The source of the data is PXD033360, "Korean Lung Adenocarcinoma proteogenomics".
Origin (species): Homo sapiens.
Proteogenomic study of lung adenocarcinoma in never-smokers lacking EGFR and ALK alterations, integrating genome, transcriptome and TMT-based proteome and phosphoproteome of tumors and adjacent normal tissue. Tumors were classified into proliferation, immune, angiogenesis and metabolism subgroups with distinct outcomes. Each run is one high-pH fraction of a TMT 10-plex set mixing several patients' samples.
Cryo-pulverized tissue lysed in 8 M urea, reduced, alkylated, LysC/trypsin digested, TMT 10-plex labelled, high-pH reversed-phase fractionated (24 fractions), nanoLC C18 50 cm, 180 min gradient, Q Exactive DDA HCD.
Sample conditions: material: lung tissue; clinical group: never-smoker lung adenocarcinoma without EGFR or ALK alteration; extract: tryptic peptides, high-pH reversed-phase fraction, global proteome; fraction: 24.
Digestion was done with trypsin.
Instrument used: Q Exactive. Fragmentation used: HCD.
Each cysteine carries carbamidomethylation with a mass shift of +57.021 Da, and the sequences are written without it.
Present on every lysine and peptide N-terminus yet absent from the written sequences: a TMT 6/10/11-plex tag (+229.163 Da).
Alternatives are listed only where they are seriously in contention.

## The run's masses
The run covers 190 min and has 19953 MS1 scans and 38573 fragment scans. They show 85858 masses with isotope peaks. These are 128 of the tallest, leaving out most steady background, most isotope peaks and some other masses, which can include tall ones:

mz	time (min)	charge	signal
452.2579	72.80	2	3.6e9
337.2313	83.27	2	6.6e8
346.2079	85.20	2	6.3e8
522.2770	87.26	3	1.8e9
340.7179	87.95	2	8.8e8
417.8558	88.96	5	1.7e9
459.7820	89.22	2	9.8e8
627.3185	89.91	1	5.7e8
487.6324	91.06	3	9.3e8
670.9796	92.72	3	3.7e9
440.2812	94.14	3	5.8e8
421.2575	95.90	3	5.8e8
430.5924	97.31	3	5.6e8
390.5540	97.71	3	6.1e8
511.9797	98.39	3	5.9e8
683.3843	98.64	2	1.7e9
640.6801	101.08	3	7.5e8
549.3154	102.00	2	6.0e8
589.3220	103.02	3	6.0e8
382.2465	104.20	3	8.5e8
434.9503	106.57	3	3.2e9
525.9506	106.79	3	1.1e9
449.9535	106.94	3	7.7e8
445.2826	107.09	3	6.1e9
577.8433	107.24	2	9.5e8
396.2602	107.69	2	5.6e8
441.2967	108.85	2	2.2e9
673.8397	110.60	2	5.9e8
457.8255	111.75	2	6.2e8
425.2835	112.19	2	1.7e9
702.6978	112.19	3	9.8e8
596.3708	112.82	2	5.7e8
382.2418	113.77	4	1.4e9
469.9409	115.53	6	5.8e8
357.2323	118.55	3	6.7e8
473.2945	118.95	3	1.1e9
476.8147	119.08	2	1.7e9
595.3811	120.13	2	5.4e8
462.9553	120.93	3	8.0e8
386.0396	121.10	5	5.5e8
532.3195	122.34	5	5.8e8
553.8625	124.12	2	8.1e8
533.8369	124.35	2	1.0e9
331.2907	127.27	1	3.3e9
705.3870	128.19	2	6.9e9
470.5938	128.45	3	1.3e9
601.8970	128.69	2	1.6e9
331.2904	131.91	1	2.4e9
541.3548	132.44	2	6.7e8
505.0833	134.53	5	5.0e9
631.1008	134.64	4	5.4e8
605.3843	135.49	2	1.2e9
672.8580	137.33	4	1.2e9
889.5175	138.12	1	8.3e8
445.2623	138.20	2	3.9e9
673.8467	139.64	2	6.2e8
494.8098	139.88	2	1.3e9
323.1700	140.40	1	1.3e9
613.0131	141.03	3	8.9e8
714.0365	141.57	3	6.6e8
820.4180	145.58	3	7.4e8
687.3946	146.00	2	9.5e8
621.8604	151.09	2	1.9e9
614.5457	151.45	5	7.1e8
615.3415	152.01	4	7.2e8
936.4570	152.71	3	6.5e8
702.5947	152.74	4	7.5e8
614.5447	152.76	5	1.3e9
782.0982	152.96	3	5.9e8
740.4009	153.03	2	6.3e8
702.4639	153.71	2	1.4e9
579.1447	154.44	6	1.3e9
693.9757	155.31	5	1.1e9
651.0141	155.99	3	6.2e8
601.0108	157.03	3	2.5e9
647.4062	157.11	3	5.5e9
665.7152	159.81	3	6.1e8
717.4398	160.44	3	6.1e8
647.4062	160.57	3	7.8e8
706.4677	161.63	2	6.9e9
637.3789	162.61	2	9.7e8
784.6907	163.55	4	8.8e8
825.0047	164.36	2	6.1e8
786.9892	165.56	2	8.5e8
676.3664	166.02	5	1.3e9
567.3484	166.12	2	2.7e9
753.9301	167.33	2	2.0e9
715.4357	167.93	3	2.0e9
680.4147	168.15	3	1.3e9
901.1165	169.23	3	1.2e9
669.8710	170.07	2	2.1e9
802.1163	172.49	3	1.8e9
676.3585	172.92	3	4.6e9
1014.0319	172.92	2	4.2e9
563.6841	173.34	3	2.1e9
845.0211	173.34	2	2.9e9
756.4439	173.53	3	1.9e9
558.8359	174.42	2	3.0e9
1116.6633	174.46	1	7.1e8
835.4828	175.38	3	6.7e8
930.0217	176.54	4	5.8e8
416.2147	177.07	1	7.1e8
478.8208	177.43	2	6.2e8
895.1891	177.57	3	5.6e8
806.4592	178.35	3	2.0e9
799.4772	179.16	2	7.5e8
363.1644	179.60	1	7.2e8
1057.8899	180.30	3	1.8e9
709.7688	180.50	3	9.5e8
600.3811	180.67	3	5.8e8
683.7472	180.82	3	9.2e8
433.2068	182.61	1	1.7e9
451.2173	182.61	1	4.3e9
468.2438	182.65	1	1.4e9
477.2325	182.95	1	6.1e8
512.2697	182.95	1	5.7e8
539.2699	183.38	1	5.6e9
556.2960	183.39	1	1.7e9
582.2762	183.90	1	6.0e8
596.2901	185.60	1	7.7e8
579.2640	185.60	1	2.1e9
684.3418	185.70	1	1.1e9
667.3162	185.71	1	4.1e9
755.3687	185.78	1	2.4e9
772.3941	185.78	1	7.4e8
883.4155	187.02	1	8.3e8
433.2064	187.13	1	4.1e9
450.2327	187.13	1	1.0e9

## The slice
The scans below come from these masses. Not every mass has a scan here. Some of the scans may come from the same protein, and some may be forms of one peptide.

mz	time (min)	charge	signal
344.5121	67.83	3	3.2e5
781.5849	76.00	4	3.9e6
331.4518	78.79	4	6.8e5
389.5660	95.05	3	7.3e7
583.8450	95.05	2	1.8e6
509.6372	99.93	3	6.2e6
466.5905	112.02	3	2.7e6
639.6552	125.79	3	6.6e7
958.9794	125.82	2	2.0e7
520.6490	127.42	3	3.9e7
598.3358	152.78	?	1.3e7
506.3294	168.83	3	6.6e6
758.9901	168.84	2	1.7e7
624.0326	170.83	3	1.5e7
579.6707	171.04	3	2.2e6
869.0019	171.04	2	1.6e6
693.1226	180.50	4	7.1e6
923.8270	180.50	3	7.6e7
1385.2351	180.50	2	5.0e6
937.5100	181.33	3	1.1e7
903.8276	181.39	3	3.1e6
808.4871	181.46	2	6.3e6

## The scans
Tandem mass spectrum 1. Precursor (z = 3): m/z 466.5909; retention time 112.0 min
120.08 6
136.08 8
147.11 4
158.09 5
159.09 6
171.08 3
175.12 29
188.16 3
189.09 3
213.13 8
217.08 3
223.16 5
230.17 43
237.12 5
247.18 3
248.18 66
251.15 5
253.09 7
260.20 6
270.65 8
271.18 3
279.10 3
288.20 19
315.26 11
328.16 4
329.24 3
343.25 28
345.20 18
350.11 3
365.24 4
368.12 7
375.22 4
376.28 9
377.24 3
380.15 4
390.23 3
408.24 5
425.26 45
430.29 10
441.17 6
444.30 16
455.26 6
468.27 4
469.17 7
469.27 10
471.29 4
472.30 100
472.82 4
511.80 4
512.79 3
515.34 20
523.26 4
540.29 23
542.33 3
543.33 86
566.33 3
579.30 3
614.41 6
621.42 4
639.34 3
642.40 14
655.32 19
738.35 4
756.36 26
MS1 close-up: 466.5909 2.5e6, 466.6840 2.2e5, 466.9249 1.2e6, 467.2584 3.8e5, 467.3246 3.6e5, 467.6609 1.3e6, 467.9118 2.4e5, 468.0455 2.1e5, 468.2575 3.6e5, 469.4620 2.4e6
Call: LQ[+0.9840]AVTDDHIR
Certainty: 99%
Explained peaks: y1-NH3 = 158.09, y1 = 175.12, internal-TD-CO = 189.09, y3++ = 213.13, internal-TD = 217.08, internal-HI-CO = 223.16, intact tag = 230.17, internal-HI = 251.15, internal-DH = 253.09, y4++ = 270.65, y2-NH3 = 271.18, y2 = 288.20, a1 = 315.26, y5++ = 328.16, b1 = 343.25, internal-DDH = 368.12, y3-NH3 = 408.24, y3 = 425.26, a2 = 444.30, internal-TDDH = 469.17, b2 = 472.30, a3 = 515.34, y4-NH3 = 523.26, y4 = 540.29, b3 = 543.33, a4 = 614.41, b4 = 642.40, y5 = 655.32, y6-H2O = 738.35, y6 = 756.36

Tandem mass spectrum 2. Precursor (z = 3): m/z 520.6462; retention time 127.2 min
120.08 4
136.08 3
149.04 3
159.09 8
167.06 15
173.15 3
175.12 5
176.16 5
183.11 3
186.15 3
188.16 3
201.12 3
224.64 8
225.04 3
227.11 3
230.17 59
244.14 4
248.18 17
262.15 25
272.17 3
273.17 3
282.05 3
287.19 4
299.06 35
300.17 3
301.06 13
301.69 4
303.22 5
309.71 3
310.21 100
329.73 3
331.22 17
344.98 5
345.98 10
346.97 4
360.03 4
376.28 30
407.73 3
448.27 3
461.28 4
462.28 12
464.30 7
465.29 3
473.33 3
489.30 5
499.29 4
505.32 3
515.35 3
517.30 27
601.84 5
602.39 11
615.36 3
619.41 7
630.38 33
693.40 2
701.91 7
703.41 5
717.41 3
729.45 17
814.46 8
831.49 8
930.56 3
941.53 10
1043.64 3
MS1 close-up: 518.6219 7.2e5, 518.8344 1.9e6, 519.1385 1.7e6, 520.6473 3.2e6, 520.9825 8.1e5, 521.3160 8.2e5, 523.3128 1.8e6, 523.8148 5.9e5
Call: TWLVPDSRK
Certainty: 99%
Explained peaks: imm(W) = 159.09, intact tag = 230.17, internal-SR = 244.14, internal-WL-CO = 272.17, internal-WL = 300.17, y3-NH3++ = 301.69, a1 = 303.22, y3++ = 310.21, b1 = 331.22, y1 = 376.28, y5-NH3++ = 407.73, a2 = 489.30, b2-H2O = 499.29, y2-NH3 = 515.35, b2 = 517.30, a3 = 602.39, y8++ = 615.36, y3 = 619.41, b3 = 630.38, y4-NH3 = 717.41, b4 = 729.45, y5-NH3 = 814.46, y5 = 831.49, y6 = 930.56, b6 = 941.53, y7 = 1043.64

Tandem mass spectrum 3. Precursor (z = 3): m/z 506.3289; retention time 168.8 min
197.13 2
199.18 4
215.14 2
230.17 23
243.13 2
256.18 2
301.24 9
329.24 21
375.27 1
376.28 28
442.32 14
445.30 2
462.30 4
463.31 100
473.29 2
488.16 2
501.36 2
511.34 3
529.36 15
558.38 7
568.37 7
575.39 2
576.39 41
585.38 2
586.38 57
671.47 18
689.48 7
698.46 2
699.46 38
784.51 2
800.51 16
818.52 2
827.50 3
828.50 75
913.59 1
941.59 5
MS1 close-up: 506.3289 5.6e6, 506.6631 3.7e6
Call: VLSGLEILSK
Certainty: 99%
Explained peaks: internal-LE-CO = 215.14, intact tag = 230.17, internal-LE = 243.13, a1 = 301.24, b1 = 329.24, y1 = 376.28, b2 = 442.32, y2-H2O = 445.30, y2 = 463.31, a3 = 501.36, b3-H2O = 511.34, b3 = 529.36, y3-H2O = 558.38, b4-H2O = 568.37, y3 = 576.39, b4 = 586.38, y4-H2O = 671.47, y4 = 689.48, b5 = 699.46, y5-H2O = 800.51, y5 = 818.52, b6 = 828.50, y6-H2O = 913.59, b7 = 941.59

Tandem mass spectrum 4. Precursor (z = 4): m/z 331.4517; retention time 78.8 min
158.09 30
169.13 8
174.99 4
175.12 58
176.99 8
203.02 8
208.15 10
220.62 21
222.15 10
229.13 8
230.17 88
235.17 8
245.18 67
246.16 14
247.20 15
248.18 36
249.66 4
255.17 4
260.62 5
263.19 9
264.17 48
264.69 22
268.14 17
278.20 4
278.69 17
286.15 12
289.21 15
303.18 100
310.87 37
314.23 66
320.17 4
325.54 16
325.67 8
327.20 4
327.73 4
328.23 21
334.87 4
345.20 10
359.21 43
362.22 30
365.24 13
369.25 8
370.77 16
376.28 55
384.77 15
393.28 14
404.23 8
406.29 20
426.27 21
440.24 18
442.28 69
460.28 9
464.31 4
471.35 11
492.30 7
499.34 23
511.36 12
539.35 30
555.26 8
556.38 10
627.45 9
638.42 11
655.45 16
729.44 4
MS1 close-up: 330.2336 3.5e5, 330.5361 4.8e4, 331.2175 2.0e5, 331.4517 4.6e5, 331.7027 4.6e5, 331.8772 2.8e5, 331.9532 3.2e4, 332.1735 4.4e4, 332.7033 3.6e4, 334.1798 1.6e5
Call: RGLVLDHGAR
Certainty: 99%
Explained peaks: y1-NH3 = 158.09, y1 = 175.12, y4++ = 220.62, b2++ = 222.15, y2-NH3 = 229.13, intact tag = 230.17, y2 = 246.16, b3++ = 278.69, y3-NH3 = 286.15, y3 = 303.18, y6-H2O++ = 325.67, b4++ = 328.23, b5++ = 384.77, b2-NH3 = 426.27, y4 = 440.24, b6++ = 442.28, b3-NH3 = 539.35, y5 = 555.26, b3 = 556.38, a4 = 627.45, b4-NH3 = 638.42, b4 = 655.45

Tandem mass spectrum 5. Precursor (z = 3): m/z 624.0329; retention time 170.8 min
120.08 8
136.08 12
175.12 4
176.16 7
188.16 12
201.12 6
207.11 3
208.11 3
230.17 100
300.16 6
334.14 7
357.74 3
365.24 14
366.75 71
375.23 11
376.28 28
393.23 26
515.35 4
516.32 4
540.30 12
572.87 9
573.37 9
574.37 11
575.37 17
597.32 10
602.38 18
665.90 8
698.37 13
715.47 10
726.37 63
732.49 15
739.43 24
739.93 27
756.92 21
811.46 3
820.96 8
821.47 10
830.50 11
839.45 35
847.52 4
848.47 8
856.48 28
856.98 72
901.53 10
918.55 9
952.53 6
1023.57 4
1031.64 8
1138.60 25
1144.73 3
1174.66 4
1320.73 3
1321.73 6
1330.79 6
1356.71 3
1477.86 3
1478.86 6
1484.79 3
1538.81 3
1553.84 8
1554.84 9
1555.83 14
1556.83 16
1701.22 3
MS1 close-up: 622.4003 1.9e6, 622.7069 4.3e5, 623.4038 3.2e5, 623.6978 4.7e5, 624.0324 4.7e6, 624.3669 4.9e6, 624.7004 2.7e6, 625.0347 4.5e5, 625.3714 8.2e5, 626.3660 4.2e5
Call: YFGELLADLSRK
Certainty: 99%
Explained peaks: imm(F) = 120.08, imm(Y) = 136.08, internal-LS = 201.12, intact tag = 230.17, internal-GEL = 300.16, internal-FGE = 334.14, y4-H2O++ = 357.74, a1 = 365.24, y4++ = 366.75, y1 = 376.28, b1 = 393.23, y2-NH3 = 515.35, y7++ = 516.32, b2 = 540.30, y8++ = 572.87, y8++ M+1 = 573.37, b3 = 597.32, y3-NH3 = 602.38, y10++ = 665.90, a4 = 698.37, y4-NH3 = 715.47, b4 = 726.37, y4 = 732.49, y11++ = 739.43, y11++ M+1 = 739.93, a5 = 811.46, y5-NH3 = 830.50, b5 = 839.45, y5 = 847.52, y6-NH3 = 901.53, y6 = 918.55, b6 = 952.53, b7 = 1023.57, y7 = 1031.64, b8 = 1138.60, y8 = 1144.73, y10 = 1330.79, y11 = 1477.86

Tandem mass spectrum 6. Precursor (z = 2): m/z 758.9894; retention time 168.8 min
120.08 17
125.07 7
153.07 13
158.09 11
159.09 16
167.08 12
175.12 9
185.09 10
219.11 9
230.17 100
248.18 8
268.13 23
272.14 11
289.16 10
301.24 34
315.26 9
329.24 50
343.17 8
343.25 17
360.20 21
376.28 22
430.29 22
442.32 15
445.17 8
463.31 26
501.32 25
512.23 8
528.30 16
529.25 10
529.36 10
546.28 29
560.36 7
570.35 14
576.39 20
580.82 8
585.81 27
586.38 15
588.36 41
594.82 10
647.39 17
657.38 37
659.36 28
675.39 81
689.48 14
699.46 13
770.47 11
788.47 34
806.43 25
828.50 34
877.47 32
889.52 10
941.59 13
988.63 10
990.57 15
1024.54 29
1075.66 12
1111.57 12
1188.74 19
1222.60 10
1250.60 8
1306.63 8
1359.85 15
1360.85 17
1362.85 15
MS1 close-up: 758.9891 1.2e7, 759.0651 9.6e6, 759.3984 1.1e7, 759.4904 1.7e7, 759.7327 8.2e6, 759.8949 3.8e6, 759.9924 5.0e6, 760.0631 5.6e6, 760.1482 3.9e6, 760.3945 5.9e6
The same neutral mass as scan 3, in a different charge state and at about the same time. Recurring here: that scan's b4, b5, b6, b7, y1, y2, y3 and y4.
Call: VLSGLEILSK
Certainty: 99%
Explained peaks: intact tag = 230.17, a1 = 301.24, b1 = 329.24, y1 = 376.28, b2 = 442.32, y2 = 463.31, b3 = 529.36, y3 = 576.39, b4 = 586.38, y4 = 689.48, b5 = 699.46, b6 = 828.50, b7 = 941.59, y7 = 988.63, y8 = 1075.66, y9 = 1188.74

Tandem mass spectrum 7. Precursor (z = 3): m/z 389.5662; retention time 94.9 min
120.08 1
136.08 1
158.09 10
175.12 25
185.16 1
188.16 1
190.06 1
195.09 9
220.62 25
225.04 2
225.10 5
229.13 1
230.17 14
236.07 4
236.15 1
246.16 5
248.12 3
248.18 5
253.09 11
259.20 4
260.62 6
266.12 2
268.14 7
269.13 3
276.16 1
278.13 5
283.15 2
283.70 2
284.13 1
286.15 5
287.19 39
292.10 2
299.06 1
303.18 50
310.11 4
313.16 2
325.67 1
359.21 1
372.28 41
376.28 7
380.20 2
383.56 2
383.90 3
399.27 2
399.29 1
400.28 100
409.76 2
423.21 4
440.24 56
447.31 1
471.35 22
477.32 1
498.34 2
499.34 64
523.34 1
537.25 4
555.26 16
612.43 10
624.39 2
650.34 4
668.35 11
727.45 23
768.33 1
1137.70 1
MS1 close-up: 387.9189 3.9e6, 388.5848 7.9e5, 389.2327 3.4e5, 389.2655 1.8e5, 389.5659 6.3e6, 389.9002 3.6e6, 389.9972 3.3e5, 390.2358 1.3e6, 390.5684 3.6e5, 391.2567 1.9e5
Against scan 4, this peptide measures about 156.10 Da lighter. Shared peaks include scan 4's y1, y2, y3, y4, y4++ and y5. Moved by the same mass: that scan's b3 to 400.28 (b2 here), b4 to 499.34 (b3 here).
Call: GLVLDHGAR
Certainty: 99%
Explained peaks: y1-NH3 = 158.09, y1 = 175.12, internal-HG = 195.09, y4++ = 220.62, internal-DH-CO = 225.10, y2-NH3 = 229.13, intact tag = 230.17, y2 = 246.16, internal-DH = 253.09, a1 = 259.20, internal-HGA = 266.12, y5-H2O++ = 269.13, y5++ = 278.13, y3-NH3 = 286.15, b1 = 287.19, y3 = 303.18, internal-DHG = 310.11, y6-H2O++ = 325.67, a2 = 372.28, precursor-H2O+++ = 383.56, b2 = 400.28, y4-NH3 = 423.21, y4 = 440.24, a3 = 471.35, b3 = 499.34, y5-H2O = 537.25, y5 = 555.26, b4 = 612.43, y6-H2O = 650.34, y6 = 668.35, b5 = 727.45

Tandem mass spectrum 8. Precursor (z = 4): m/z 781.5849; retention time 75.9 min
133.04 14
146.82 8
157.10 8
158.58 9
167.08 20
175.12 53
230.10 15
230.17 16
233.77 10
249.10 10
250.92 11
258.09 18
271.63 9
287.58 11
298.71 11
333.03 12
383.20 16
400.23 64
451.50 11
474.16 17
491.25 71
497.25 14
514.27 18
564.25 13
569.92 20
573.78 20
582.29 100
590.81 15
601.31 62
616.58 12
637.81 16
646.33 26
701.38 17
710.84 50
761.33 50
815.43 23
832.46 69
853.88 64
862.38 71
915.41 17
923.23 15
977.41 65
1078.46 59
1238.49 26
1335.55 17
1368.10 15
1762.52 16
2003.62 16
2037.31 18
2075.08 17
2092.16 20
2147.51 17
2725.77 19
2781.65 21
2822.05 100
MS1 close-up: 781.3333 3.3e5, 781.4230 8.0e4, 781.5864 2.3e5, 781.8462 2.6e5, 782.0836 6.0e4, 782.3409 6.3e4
Call: TCPLNM[+15.9949]QHQECGSPCTDTCSNPQR
Certainty: 90%
Explained peaks: imm(C(cam)) = 133.04, y1 = 175.12, internal-CP-CO = 230.10, intact tag = 230.17, internal-CP = 258.09, y3-NH3 = 383.20, y3 = 400.23, internal-PCTD = 474.16, b2 = 491.25, y4-NH3 = 497.25, y4 = 514.27, y5 = 601.31, b4 = 701.38, y6 = 761.33, b5 = 815.43, y7 = 862.38, y8 = 977.41, y9 = 1078.46, y10 = 1238.49, y11 = 1335.55

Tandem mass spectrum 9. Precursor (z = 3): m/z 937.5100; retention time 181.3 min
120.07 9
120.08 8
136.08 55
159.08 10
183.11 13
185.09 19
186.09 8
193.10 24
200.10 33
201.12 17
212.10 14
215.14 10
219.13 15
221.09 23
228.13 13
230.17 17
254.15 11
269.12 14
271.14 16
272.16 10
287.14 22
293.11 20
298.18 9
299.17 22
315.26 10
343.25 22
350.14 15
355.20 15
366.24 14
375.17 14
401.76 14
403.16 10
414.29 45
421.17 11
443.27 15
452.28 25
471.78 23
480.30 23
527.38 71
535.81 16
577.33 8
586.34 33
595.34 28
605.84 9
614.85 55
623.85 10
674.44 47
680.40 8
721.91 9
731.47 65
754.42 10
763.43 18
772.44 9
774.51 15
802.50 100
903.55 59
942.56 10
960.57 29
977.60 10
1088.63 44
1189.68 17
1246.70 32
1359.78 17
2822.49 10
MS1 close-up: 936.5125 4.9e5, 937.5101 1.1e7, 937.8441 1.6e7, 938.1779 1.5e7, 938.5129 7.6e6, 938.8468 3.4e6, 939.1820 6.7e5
Call: IAIFGATGQTGLTTLAQAVQAGYEVT
Certainty: 99%
Explained peaks: y1 = 120.07, imm(F) = 120.08, imm(Y) = 136.08, internal-TG = 159.08, internal-GQ = 186.09, internal-GY-CO = 193.10, internal-AQ = 200.10, y2-H2O = 201.12, internal-LT = 215.14, y2 = 219.13, internal-GY = 221.09, internal-VQ = 228.13, intact tag = 230.17, internal-TGL-H2O = 254.15, internal-TGQ-H2O = 269.12, internal-AQA = 271.14, internal-TGL = 272.16, internal-TGQ = 287.14, internal-YE = 293.11, internal-QAV = 299.17, a1 = 315.26, b1 = 343.25, internal-GYE = 350.14, b2 = 414.29, internal-AGYE = 421.17, b3 = 527.38, b4 = 674.44, b5 = 731.47, a6 = 774.51, b6 = 802.50, b7 = 903.55, b8-H2O = 942.56, b8 = 960.57, b9 = 1088.63, b10 = 1189.68, b11 = 1246.70, b12 = 1359.78

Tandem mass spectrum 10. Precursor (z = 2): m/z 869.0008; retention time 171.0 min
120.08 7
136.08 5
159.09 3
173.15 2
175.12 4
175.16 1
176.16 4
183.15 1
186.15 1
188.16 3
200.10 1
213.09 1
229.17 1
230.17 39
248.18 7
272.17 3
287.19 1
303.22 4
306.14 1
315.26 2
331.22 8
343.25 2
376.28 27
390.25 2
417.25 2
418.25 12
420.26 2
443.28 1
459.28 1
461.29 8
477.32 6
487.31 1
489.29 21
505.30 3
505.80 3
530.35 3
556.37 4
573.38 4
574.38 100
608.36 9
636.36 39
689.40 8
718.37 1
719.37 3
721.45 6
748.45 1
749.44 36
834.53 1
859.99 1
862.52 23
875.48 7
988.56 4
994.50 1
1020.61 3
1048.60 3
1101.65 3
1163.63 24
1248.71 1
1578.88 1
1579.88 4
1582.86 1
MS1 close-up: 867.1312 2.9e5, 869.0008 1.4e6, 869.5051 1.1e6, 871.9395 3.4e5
Call: TSAFLLWDPTK
Certainty: 99%
Explained peaks: imm(F) = 120.08, imm(W) = 159.09, internal-DP = 213.09, intact tag = 230.17, a1 = 303.22, internal-SAF = 306.14, b1 = 331.22, y1 = 376.28, a2 = 390.25, b2 = 418.25, a3 = 461.29, y2 = 477.32, b3 = 489.29, y3-H2O = 556.37, y3 = 574.38, a4 = 608.36, b4 = 636.36, y4 = 689.40, a5 = 721.45, b5 = 749.44, a6 = 834.53, precursor-H2O++ = 859.99, b6 = 862.52, y5 = 875.48, y6 = 988.56, a7 = 1020.61, b7 = 1048.60, y7 = 1101.65, b8 = 1163.63

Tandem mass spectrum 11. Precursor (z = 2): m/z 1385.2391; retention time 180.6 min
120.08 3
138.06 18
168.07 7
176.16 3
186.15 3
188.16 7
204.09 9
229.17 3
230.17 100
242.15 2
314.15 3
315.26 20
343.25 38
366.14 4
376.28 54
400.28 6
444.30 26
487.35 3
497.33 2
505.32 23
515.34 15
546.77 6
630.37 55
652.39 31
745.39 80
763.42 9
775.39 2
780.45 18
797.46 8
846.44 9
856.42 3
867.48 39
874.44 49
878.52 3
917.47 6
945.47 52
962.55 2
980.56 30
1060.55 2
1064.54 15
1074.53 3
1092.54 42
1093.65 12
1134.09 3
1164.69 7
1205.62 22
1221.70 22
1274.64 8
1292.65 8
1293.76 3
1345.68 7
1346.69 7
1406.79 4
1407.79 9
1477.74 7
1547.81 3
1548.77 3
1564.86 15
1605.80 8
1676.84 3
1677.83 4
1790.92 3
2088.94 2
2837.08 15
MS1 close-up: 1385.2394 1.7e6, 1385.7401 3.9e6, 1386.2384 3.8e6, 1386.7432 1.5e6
Call: LTADDEAFLSANAGAILSQFEK
Certainty: 99%
Explained peaks: imm(F) = 120.08, intact tag = 230.17, internal-GAI = 242.15, internal-ANAG = 314.15, a1 = 315.26, b1 = 343.25, y1 = 376.28, b2 = 444.30, a3 = 487.35, b3-H2O = 497.33, y2 = 505.32, b3 = 515.34, b4 = 630.37, y3 = 652.39, b5 = 745.39, y4-NH3 = 763.42, y4 = 780.45, a6 = 846.44, b6-H2O = 856.42, y5 = 867.48, b6 = 874.44, a7 = 917.47, b7 = 945.47, y6-H2O = 962.55, y6 = 980.56, a8 = 1064.54, b8-H2O = 1074.53, b8 = 1092.54, y7 = 1093.65, y8 = 1164.69, b9 = 1205.62, y9 = 1221.70, b10-H2O = 1274.64, b10 = 1292.65, b11-H2O = 1345.68, b11-H2O M+1 = 1346.69, y11 = 1406.79, b12 = 1477.74, b13 = 1548.77, y13 = 1564.86, b14 = 1605.80, b15 = 1676.84, b15 M+1 = 1677.83

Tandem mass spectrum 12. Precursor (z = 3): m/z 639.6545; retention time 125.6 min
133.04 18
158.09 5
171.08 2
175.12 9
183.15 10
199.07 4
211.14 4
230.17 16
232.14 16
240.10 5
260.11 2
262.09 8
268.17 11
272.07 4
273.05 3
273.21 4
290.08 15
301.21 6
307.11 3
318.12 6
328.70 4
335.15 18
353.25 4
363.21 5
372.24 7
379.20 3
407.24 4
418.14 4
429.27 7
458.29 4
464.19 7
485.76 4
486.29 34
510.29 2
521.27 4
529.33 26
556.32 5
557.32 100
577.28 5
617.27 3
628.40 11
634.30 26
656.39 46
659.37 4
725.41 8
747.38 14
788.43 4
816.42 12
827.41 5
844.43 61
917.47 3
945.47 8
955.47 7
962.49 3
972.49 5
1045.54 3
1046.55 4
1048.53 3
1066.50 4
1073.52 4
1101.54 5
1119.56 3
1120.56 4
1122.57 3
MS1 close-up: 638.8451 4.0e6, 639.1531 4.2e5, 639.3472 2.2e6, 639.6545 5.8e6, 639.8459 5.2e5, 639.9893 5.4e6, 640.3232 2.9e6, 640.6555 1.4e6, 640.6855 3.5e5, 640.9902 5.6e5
Call: AAGGAVCEQPLGLECR
Certainty: 99%
Explained peaks: imm(C(cam)) = 133.04, y1-NH3 = 158.09, y1 = 175.12, internal-PL-CO = 183.15, internal-PL = 211.14, intact tag = 230.17, internal-VC = 260.11, internal-CE-CO = 262.09, internal-PLG = 268.17, internal-CE-H2O = 272.07, a1 = 273.21, internal-CE = 290.08, b1 = 301.21, y2-NH3 = 318.12, y2 = 335.15, b2 = 372.24, internal-CEQ = 418.14, b3 = 429.27, a4 = 458.29, y3 = 464.19, b4 = 486.29, internal-PLGLE = 510.29, a5 = 529.33, b5 = 557.32, y4 = 577.28, y5-NH3 = 617.27, a6 = 628.40, y5 = 634.30, b6 = 656.39, y6 = 747.38, a7 = 788.43, b7 = 816.42, y7-NH3 = 827.41, y7 = 844.43, a8 = 917.47, b8 = 945.47, y8-NH3 = 955.47, y8 = 972.49, b9 = 1073.52, y9 = 1101.54

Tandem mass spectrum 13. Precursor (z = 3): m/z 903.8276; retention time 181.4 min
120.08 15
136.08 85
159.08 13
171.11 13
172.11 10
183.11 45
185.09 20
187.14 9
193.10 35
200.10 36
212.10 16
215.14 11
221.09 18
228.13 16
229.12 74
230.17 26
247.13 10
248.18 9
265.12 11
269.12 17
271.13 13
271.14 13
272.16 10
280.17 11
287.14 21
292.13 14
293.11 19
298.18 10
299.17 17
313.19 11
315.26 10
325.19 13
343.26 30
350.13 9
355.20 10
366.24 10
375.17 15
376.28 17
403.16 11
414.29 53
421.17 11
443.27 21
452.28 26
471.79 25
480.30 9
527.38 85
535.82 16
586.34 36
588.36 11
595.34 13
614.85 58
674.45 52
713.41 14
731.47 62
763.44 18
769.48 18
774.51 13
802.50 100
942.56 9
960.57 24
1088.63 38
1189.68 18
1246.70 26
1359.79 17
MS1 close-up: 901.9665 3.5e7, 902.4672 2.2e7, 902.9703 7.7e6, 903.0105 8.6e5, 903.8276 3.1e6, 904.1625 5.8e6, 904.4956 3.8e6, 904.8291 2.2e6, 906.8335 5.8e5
Against scan 9, this peptide measures about 101.05 Da lighter. Shared peaks include scan 9's b4, b5, b6, b8, b9, b10, b11 and b12.
Call: IAIFGATGQTGLTTLAQAVQAGYEV
Certainty: 99%
Explained peaks: imm(F) = 120.08, imm(Y) = 136.08, internal-TG = 159.08, internal-GL = 171.11, internal-AQ-CO = 172.11, internal-LT-CO = 187.14, internal-GY-CO = 193.10, internal-AQ = 200.10, internal-LT = 215.14, internal-GY = 221.09, internal-VQ = 228.13, y2-H2O = 229.12, intact tag = 230.17, y2 = 247.13, internal-YE-CO = 265.12, internal-TGQ-H2O = 269.12, internal-AQA = 271.14, internal-TGL = 272.16, internal-TGQ = 287.14, internal-AGY = 292.13, internal-YE = 293.11, internal-QAV = 299.17, internal-LAQ = 313.19, a1 = 315.26, b1 = 343.26, internal-GYE = 350.13, b2 = 414.29, internal-AGYE = 421.17, b3 = 527.38, b4 = 674.45, b5 = 731.47, a6 = 774.51, b6 = 802.50, b8-H2O = 942.56, b8 = 960.57, b9 = 1088.63, b10 = 1189.68, b11 = 1246.70, b12 = 1359.79

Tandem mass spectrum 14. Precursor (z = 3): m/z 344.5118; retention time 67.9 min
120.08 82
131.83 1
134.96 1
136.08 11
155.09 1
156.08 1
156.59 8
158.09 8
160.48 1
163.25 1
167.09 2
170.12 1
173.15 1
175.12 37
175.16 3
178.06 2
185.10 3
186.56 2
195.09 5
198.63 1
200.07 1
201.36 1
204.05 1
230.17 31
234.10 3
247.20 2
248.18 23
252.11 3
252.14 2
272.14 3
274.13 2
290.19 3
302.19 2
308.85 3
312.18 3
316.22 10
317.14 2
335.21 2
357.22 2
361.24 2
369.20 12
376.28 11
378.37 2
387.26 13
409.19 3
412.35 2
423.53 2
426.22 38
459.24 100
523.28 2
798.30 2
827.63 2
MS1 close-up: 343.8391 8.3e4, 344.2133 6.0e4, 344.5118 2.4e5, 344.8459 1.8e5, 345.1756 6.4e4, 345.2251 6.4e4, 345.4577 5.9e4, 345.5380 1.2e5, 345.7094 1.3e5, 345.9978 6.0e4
Call: NDFGGHR
Certainty: 90%
Explained peaks: imm(F) = 120.08, y2++ = 156.59, y1-NH3 = 158.09, internal-GH-CO = 167.09, y1 = 175.12, y3++ = 185.10, internal-GH = 195.09, intact tag = 230.17, internal-GGH = 252.11, y2 = 312.18, a1 = 316.22, y3 = 369.20, y4-NH3 = 409.19, y4 = 426.22, b2 = 459.24

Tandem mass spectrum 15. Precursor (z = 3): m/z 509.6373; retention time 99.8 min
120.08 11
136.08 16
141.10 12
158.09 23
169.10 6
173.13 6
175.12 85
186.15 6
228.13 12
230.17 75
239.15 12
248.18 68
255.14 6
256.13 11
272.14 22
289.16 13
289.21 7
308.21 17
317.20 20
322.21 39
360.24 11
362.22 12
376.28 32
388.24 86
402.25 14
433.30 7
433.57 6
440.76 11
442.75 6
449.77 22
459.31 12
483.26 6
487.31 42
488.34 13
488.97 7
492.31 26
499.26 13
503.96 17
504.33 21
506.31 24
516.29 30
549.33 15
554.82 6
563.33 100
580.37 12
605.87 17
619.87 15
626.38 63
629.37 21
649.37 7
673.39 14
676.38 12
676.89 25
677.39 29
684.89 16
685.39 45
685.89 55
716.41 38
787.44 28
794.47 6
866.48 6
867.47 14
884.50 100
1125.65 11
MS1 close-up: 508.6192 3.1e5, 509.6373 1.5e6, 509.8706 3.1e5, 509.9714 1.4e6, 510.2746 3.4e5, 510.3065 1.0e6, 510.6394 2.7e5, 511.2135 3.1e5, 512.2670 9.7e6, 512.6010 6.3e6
Call: SAVRPASLNLNR
Certainty: 99%
Explained peaks: internal-PA-CO = 141.10, y1-NH3 = 158.09, internal-PA = 169.10, y1 = 175.12, internal-LN = 228.13, intact tag = 230.17, internal-PAS = 256.13, y2-NH3 = 272.14, y2 = 289.16, a1 = 289.21, b1 = 317.20, b4++ = 322.21, a2 = 360.24, b5-NH3++ = 362.22, b2 = 388.24, y3 = 402.25, b7-H2O++ = 440.76, y8++ = 442.75, b7++ = 449.77, a3 = 459.31, internal-PASLN = 483.26, b3 = 487.31, y4-NH3 = 499.26, precursor-NH3+++ = 503.96, b8++ = 506.31, y4 = 516.29, b9-NH3++ = 554.82, b9++ = 563.33, b10++ = 619.87, b4-NH3 = 626.38, y5 = 629.37, y6 = 716.41, y7 = 787.44, b6-NH3 = 794.47, y8-H2O = 866.48, y8-NH3 = 867.47, y8 = 884.50, b9 = 1125.65

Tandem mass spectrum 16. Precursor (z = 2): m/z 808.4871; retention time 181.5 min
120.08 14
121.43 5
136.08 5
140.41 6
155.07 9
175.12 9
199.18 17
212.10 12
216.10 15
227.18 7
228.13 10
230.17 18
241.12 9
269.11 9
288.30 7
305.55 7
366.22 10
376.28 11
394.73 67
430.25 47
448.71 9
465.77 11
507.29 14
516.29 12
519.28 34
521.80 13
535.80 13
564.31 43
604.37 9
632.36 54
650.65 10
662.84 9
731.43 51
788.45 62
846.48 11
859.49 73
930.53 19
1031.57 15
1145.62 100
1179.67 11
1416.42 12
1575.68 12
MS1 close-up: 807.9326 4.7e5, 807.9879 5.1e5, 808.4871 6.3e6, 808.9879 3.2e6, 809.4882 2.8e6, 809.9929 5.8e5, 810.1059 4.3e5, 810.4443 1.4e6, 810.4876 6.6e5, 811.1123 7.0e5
Call: GTMIVGAATGGILLL
Certainty: 99%
Explained peaks: internal-TGG = 216.10, y2-H2O = 227.18, internal-VGA = 228.13, intact tag = 230.17, b3 = 519.28, a4 = 604.37, b4 = 632.36, b5 = 731.43, b6 = 788.45, b7 = 859.49, b8 = 930.53, b9 = 1031.57, b11 = 1145.62

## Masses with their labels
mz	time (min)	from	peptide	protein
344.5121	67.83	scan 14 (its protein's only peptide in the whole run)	NDFGGHR	SEMA3A (rests on one peptide)
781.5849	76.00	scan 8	TCPLNM[+15.9949]QHQECGSPCTDTCSNPQR	MUC5B
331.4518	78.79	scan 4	RGLVLDHGAR	CCT6A
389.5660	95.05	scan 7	GLVLDHGAR	CCT6A (or a close relative)
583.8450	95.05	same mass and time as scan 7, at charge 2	GLVLDHGAR	CCT6A (or a close relative)
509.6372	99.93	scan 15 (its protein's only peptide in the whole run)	SAVRPASLNLNR	DOCK7 (rests on one peptide)
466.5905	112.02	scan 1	LQ[+0.9840]AVTDDHIR	BLVRB
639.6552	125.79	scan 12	AAGGAVCEQPLGLECR	MUC5B
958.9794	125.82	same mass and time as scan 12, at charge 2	AAGGAVCEQPLGLECR	MUC5B
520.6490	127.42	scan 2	TWLVPDSRK	MUC5B
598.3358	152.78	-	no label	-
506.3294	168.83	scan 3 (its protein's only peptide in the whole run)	VLSGLEILSK	INPPL1 (rests on one peptide)
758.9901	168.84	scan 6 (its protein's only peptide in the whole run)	VLSGLEILSK	INPPL1 (rests on one peptide)
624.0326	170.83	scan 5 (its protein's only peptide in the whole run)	YFGELLADLSRK	POF1B (or a close relative) (rests on one peptide)
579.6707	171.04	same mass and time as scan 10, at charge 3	TSAFLLWDPTK	BLVRB
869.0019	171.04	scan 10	TSAFLLWDPTK	BLVRB
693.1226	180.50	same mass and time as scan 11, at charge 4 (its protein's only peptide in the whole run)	LTADDEAFLSANAGAILSQFEK	LZIC (rests on one peptide)
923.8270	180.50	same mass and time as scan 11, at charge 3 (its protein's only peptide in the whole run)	LTADDEAFLSANAGAILSQFEK	LZIC (rests on one peptide)
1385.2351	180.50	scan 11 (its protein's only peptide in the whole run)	LTADDEAFLSANAGAILSQFEK	LZIC (rests on one peptide)
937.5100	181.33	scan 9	IAIFGATGQTGLTTLAQAVQAGYEVT	BLVRB
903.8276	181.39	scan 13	IAIFGATGQTGLTTLAQAVQAGYEV	BLVRB
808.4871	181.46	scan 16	GTMIVGAATGGILLL	APOL2

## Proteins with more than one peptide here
- Scans 1, 9, 10 and 13: 4 peptides of Flavin reductase (NADPH) (BLVRB, P30043). These scans cover residues 6-31, 110-120 and 125-134 of its 206 residues.
- Scans 2, 8 and 12: 3 peptides of Mucin-5B (MUC5B, Q9HC84). These scans cover residues 328-351, 2346-2361 and 5249-5257 of its 5762 residues.
- Scans 4 and 7: 2 peptides of T-complex protein 1 subunit zeta (CCT6A, P40227). These scans cover residues 208-217 of its 531 residues. 1 of the peptides could also come from a close relative.